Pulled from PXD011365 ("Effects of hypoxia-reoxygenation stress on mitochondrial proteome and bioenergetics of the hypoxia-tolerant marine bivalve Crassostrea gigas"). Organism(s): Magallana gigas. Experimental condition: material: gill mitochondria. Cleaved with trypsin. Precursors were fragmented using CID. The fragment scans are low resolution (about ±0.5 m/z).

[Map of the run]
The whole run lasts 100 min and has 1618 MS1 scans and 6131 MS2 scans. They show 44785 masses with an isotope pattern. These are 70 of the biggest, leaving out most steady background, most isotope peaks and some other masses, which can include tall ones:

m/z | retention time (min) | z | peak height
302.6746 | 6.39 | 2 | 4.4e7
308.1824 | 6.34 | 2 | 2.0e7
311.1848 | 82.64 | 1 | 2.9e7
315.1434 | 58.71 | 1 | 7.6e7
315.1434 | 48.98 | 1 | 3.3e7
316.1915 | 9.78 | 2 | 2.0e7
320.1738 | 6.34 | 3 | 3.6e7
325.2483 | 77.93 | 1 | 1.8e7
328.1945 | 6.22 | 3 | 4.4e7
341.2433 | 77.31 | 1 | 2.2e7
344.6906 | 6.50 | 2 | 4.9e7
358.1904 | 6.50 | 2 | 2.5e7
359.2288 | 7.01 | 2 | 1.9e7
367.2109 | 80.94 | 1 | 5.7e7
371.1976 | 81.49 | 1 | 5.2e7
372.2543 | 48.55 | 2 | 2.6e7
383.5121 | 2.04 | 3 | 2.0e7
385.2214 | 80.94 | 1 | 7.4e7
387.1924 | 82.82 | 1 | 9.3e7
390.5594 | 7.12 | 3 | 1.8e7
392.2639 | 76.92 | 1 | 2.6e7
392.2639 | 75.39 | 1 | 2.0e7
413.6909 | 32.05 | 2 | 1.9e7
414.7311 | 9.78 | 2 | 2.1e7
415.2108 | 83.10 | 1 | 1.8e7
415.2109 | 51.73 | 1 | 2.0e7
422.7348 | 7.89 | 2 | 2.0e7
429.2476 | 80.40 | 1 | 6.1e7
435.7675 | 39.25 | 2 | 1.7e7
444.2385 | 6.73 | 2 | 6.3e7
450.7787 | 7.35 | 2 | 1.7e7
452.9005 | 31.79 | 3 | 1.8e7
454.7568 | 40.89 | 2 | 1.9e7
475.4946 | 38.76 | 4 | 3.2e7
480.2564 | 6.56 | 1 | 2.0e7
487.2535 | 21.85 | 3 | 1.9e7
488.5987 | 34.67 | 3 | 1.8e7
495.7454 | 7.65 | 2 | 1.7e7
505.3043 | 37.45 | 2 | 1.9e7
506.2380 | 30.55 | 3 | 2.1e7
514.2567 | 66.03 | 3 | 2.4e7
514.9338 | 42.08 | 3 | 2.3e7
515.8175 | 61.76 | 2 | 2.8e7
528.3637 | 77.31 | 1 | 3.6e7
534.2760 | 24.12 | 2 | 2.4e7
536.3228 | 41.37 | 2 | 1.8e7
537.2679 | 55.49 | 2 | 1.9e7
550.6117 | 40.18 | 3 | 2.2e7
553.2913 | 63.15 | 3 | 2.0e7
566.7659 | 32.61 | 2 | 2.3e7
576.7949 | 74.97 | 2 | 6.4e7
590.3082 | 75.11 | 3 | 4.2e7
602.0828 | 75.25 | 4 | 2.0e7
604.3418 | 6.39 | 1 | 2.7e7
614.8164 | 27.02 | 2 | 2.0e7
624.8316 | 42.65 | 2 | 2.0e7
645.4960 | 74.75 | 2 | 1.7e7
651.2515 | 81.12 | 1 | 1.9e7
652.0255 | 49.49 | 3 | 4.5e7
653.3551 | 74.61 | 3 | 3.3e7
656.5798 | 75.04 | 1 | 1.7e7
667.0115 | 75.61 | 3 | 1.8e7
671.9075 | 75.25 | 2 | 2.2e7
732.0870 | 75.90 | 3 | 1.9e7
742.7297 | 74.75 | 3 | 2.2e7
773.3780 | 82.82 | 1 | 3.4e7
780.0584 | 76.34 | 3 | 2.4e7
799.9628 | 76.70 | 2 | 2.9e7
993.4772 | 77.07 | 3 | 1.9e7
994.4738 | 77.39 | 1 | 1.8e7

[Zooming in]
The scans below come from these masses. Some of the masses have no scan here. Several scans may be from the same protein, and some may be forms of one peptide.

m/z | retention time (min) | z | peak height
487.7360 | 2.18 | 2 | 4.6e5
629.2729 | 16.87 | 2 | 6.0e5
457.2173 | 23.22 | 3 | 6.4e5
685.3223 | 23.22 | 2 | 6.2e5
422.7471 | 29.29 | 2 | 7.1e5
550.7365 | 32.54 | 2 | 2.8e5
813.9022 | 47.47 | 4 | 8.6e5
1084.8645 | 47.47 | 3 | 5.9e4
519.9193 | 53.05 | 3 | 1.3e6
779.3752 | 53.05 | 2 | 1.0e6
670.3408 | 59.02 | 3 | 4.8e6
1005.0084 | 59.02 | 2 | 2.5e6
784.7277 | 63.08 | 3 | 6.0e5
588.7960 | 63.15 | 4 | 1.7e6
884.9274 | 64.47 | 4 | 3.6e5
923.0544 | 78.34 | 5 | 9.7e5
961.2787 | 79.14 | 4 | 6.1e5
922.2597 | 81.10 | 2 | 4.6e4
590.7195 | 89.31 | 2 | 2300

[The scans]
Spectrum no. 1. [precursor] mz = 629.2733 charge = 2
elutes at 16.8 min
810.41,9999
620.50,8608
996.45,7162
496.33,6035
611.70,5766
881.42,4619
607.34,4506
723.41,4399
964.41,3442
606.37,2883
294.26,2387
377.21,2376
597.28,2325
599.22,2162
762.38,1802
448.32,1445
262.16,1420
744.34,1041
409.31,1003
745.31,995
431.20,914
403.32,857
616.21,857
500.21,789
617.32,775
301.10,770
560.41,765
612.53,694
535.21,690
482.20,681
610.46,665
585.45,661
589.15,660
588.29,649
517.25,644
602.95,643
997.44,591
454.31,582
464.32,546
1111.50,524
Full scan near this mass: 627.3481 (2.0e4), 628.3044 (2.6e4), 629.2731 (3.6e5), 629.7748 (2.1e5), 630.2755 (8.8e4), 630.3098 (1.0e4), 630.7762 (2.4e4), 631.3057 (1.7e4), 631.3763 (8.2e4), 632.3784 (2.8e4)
Candidate sequences:
1) FNDASVQSDM[+15.9949]K: confident, 99%
Explained peaks:
262.16	b2
294.26	y2
377.21	b3
409.31	y3
431.20	b4-NH3
448.32	b4
496.33	y4
517.25	b5-H2O
535.21	b5
606.37	a6 or y5-H2O
607.34	y5-NH3
616.21	b6-H2O
620.50	parent-H2O^2
723.41	y6
744.34	b7-H2O
762.38	b7
810.41	y7
881.42	y8
964.41	b9
996.45	y9
997.44	y9 M+1
1111.50	b10

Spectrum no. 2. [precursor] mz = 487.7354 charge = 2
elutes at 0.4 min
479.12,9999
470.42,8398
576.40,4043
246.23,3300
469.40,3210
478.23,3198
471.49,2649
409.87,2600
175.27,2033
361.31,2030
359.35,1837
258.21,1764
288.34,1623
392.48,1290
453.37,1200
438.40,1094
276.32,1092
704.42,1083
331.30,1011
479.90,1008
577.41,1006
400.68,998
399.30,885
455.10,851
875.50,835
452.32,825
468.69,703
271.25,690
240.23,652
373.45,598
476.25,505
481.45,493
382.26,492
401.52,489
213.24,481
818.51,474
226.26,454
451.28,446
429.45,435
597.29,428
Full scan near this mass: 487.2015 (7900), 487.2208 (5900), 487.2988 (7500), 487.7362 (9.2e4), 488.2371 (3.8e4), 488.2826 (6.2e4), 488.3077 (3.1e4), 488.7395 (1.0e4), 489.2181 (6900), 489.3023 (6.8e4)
Candidate sequences:
1) VGNQSQGER: confident, 99%
Explained peaks:
175.27	y1
271.25	b3
361.31	y3
382.26	b4-NH3
399.30	b4
409.87	y7^2
429.45	y8-H2O^2
438.40	y8^2
479.12	parent-H2O^2
576.40	y5
577.41	y5 M+1
597.29	b6-NH3
704.42	y6
818.51	y7
875.50	y8

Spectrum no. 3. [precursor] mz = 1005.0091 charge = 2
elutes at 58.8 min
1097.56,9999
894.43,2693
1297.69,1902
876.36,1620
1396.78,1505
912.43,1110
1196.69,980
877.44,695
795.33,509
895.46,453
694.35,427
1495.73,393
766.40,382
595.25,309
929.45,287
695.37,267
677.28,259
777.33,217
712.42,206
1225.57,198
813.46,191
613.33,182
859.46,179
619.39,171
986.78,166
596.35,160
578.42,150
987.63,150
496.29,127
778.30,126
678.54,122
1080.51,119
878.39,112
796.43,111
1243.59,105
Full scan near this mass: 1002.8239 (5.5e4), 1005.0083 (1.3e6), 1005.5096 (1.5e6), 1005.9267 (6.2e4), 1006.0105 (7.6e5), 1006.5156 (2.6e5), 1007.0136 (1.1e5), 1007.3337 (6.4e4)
Candidate sequences:
1) TINNAVVTVPAYFNDSQR: probable, 90%
Explained peaks:
496.29	b5-H2O
595.25	b6-H2O
613.33	b6
619.39	y5
694.35	b7-H2O
712.42	b7
766.40	y6
813.46	b8
894.43	b9-H2O
912.43	y7-NH3 or b9
929.45	y7
1097.56	y9
1196.69	y10
1297.69	y11
1396.78	y12
1495.73	y13

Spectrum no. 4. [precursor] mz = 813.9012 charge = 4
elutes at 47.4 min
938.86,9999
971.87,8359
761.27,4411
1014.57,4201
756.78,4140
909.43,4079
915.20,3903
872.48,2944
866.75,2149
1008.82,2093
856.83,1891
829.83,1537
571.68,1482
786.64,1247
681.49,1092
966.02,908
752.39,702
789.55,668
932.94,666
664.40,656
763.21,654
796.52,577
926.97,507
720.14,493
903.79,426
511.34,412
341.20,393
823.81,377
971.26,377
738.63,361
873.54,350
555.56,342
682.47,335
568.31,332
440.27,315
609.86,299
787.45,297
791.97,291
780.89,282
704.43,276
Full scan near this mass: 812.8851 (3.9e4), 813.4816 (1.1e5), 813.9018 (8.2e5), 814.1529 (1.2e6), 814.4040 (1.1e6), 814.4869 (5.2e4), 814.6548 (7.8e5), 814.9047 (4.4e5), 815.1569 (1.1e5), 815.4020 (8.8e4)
Candidate sequences:
1) VLQVAQQEAENSEDPKYVDHVNQAASNLR: confident, 99%
Explained peaks:
341.20	b3
440.27	b4
511.34	b5
571.68	y15^3
761.27	b20^3
786.64	y21^3
829.83	y22^3
856.83	y15^2
872.48	y23^3
915.20	y24^3
938.86	y25^3
971.87	y26^3
1014.57	y27^3 or b18^2

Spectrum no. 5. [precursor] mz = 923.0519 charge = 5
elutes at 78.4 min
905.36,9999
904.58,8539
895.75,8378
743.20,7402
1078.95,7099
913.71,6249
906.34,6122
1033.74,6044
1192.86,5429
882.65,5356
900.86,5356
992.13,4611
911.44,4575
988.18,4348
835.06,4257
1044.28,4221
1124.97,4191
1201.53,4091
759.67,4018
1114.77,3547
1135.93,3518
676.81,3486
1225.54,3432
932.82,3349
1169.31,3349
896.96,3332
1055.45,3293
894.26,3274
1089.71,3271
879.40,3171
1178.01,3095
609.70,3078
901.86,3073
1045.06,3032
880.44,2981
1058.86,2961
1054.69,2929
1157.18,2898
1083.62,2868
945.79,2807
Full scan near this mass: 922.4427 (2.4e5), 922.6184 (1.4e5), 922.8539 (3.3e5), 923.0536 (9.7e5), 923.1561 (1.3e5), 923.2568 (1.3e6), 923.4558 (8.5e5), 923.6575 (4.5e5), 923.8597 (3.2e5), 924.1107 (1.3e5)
Candidate sequences: not identified

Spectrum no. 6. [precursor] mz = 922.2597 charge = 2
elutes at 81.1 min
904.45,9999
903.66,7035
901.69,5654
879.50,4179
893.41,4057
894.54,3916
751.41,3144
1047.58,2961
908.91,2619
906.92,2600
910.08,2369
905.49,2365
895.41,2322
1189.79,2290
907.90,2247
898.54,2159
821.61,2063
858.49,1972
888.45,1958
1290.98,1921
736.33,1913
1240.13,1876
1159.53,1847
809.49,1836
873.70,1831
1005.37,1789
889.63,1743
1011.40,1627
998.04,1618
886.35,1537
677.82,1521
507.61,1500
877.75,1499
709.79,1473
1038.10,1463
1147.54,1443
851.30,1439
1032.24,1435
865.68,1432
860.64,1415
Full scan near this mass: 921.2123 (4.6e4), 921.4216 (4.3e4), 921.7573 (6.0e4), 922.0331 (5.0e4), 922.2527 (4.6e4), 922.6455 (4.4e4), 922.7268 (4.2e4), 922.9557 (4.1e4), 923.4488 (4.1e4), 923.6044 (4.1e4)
Candidate sequences: no peptide assigned

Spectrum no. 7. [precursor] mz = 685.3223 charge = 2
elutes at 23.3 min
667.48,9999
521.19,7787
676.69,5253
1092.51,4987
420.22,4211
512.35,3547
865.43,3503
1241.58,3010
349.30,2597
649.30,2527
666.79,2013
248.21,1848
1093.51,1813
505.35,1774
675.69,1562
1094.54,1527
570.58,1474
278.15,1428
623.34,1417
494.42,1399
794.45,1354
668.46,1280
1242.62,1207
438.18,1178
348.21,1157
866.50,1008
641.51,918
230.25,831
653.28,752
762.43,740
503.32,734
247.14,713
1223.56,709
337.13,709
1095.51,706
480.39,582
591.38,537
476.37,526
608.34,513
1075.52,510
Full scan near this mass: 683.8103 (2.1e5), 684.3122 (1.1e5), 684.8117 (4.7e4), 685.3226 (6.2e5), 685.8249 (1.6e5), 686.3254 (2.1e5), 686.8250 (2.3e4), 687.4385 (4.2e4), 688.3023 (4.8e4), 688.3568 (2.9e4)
Candidate sequences:
1) KFNDASVQSDMK: confident, 99%
Explained peaks:
248.21	a2
278.15	y2
480.39	y4
505.35	b4
591.38	y5-NH3
608.34	y5
676.69	parent-H2O^2
762.43	b7
794.45	y7
865.43	y8
866.50	y8 M+1
1075.52	b10-NH3
1092.51	b10
1093.51	b10 M+1
1094.54	y10
1095.51	y10 M+1
1241.58	y11
1242.62	y11 M+1

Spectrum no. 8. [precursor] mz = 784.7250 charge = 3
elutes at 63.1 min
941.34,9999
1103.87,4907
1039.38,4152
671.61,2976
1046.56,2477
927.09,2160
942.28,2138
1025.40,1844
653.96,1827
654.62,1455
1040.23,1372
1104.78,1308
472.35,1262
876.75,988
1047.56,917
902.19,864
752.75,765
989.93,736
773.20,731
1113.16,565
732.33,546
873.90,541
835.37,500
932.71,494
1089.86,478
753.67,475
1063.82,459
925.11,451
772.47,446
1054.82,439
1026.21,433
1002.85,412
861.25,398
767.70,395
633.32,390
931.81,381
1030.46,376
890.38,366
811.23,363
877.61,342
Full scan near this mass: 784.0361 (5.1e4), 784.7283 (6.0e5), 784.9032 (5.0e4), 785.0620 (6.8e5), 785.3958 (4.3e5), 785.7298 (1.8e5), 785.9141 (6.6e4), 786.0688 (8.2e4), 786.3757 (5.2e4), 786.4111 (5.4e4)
Candidate sequences:
1) ARFEELNADLFRGTMEPVEK: confident, 99%
Explained peaks:
472.35	y4
633.32	b5
653.96	y11^2 or b11^2
732.33	y6
811.23	b14^2
876.75	b15^2
890.38	y8
925.11	y16^2
941.34	b16^2
1039.38	b18^2
1046.56	y9 or b9
1103.87	b19^2

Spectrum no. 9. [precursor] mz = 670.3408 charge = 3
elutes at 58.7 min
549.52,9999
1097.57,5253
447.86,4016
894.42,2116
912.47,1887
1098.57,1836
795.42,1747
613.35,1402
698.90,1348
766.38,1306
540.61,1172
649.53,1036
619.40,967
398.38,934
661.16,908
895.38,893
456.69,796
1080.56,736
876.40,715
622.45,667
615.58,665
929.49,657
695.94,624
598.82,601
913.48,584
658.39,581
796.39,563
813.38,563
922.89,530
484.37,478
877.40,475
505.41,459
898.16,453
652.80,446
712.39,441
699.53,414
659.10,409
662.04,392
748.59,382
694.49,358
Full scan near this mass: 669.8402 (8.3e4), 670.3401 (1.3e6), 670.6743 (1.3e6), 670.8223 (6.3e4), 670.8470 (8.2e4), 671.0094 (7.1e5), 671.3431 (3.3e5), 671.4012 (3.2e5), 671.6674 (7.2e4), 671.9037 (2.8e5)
Same neutral mass as scan 3, at another charge and at about the same time. Recurring here: that scan's b6, b7, b8, y5, y6, y7 and y9.
Candidate sequences:
1) TINNAVVTVPAYFNDSQR: confident, 99%
Explained peaks:
447.86	b9-H2O^2
549.52	y9^2
598.82	y10^2
613.35	b6
619.40	y5
622.45	b12^2
649.53	y11^2
694.49	b7-H2O
695.94	b13^2
698.90	y12^2
712.39	b7
748.59	y13^2
766.38	y6
795.42	b8-H2O
813.38	b8
898.16	y16^2
912.47	b9
913.48	b9 M+1
929.49	y7
1097.57	y9
1098.57	y9 M+1

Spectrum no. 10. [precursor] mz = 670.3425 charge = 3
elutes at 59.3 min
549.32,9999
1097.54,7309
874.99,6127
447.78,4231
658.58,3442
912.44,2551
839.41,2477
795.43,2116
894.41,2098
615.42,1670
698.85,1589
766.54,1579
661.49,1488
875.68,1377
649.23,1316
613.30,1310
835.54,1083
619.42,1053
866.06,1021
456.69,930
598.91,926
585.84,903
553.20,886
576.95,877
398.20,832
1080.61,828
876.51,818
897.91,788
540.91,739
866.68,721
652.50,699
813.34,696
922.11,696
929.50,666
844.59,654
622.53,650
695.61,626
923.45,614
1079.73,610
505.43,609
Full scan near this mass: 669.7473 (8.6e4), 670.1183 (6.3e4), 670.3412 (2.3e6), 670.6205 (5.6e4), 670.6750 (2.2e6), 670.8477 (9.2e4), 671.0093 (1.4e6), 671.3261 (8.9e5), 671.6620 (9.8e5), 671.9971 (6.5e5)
Same neutral mass as scan 3, in a different charge state and at about the same time. Recurring here: scan 3's b6, b8, y5, y6, y7 and y9.
Candidate sequences:
1) TINNAVVTVPAYFNDSQR: confident, 99%
Explained peaks:
447.78	b9-H2O^2
456.69	b9^2
549.32	y9^2
598.91	y10^2
613.30	b6
619.42	y5
622.53	b12^2
649.23	y11^2
698.85	y12^2
766.54	y6
795.43	b8-H2O
813.34	b8
897.91	y16^2
912.44	b9 or y7-NH3
929.50	y7
1080.61	b11
1097.54	y9

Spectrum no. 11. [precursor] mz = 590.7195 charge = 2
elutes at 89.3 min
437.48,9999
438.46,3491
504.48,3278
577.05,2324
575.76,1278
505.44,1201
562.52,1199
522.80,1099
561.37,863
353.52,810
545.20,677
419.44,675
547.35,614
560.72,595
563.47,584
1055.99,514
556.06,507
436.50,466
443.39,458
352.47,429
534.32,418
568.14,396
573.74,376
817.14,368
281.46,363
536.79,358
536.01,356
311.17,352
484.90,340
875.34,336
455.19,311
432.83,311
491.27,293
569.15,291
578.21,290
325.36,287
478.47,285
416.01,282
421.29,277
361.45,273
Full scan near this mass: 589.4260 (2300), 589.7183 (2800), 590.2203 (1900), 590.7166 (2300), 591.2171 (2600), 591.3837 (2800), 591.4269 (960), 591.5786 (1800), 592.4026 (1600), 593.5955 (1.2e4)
Candidate sequences: unidentified

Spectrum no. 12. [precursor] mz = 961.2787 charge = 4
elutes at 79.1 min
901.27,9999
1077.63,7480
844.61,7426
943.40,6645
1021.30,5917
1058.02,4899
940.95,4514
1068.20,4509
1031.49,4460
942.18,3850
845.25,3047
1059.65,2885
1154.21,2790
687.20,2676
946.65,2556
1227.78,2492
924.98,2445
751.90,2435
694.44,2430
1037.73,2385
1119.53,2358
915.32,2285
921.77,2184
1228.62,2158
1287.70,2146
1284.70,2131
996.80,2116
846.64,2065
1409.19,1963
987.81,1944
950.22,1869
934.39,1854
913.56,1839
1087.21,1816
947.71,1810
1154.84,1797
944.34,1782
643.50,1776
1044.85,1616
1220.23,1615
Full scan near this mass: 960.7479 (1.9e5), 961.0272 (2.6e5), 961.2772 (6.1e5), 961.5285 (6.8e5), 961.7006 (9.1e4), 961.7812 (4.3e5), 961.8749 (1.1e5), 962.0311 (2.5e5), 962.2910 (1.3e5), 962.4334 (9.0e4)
Candidate sequences:
1) VSTFGSHLSTGSLLFFVFLLWESFIAQRPVISVR as its M+1 isotope: probable, 90%
Explained peaks:
643.50	y11^2
687.20	y12^2
694.44	b14^2
844.61	y14^2
901.27	y15^2
1021.30	b19^2
1031.49	y17^2
1058.02	b28^3
1077.63	b20^2
1154.21	y19^2
1227.78	y20^2
1284.70	y21^2
1409.19	b25^2

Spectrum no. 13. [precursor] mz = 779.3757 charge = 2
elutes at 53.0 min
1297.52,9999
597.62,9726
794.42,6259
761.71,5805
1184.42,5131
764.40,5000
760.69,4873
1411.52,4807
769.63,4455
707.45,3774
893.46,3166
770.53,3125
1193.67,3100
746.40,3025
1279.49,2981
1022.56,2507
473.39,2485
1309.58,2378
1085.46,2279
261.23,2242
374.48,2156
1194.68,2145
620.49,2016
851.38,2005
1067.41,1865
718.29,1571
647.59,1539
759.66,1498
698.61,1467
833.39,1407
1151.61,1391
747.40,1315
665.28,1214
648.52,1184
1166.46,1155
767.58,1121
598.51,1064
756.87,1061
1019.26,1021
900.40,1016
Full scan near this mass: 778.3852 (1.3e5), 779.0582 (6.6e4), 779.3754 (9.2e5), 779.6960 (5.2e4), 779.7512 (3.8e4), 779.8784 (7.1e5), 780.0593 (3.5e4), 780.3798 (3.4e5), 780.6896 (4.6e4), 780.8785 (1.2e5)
Candidate sequences:
1) TFSAEEVSSM[+15.9949]VLNK: confident, 99%
Explained peaks:
261.23	y2
374.48	y3
473.39	y4
620.49	y5
665.28	b6
707.45	y6
746.40	b7-H2O
747.40	b7-H2O M+1
764.40	b7
794.42	y7
833.39	b8-H2O
851.38	b8
893.46	y8
1022.56	y9
1067.41	b10-H2O
1085.46	b10
1151.61	y10
1166.46	b11-H2O
1184.42	b11
1279.49	b12-H2O
1297.52	b12
1309.58	y12
1411.52	b13

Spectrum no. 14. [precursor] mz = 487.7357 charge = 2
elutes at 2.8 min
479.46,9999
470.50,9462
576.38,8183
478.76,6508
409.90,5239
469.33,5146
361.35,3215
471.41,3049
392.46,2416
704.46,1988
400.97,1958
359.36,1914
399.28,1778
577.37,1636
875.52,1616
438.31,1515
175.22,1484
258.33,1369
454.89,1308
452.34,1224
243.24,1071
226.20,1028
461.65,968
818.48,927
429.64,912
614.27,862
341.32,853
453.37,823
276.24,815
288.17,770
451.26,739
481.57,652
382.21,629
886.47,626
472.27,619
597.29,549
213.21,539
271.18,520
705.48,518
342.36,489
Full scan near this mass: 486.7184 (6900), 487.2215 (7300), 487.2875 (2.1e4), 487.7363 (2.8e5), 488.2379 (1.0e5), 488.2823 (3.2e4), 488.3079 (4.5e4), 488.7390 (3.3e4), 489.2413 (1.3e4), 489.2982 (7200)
Same precursor as scan 2, but 2 min later. Shared peaks include that scan's y1, y3, y5, y6, y7, y7^2, y8 and y8^2.
Candidate sequences:
1) VGNQSQGER: confident, 99%
Explained peaks:
175.22	y1
243.24	a3
271.18	b3
361.35	y3
382.21	b4-NH3
399.28	b4
409.90	y7^2
438.31	y8^2
469.33	b5-NH3
478.76	parent-H2O^2
576.38	y5
577.37	y5 M+1
597.29	b6-NH3
614.27	b6
704.46	y6
705.48	y6 M+1
818.48	y7
875.52	y8

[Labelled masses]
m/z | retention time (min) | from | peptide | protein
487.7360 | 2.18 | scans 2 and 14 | VGNQSQGER | hsp70
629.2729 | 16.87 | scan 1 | FNDASVQSDM[+15.9949]K | hsp70
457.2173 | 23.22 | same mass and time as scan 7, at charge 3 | KFNDASVQSDMK | hsp70
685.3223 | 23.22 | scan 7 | KFNDASVQSDMK | hsp70
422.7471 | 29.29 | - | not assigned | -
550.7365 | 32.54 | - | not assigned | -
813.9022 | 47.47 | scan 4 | VLQVAQQEAENSEDPKYVDHVNQAASNLR | Vinculin (K1P339)
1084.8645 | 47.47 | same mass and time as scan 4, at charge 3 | VLQVAQQEAENSEDPKYVDHVNQAASNLR | Vinculin (K1P339)
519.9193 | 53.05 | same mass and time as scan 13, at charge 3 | TFSAEEVSSM[+15.9949]VLNK | hsp70
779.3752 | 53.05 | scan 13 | TFSAEEVSSM[+15.9949]VLNK | hsp70
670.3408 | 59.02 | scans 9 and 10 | TINNAVVTVPAYFNDSQR | hsp70
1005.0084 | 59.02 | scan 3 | TINNAVVTVPAYFNDSQR | hsp70
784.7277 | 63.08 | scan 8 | ARFEELNADLFRGTMEPVEK | hsp70
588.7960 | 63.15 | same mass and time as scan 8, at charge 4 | ARFEELNADLFRGTMEPVEK | hsp70
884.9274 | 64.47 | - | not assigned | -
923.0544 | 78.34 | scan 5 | not assigned | -
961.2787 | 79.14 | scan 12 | VSTFGSHLSTGSLLFFVFLLWESFIAQRPVISVR as its M+1 isotope | COX1
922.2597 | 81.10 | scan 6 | not assigned | -
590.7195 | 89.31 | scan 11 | not assigned | -

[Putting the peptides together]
- Scans 1, 2, 3, 7, 8, 9, 10, 13 and 14: 6 peptides of 71kDa heat shock connate protein (hsp70, Q9XZJ2, Magallana gigas). These scans cover residues 79-90, 115-128, 140-157, 191-199 and 306-325 of its 659 residues.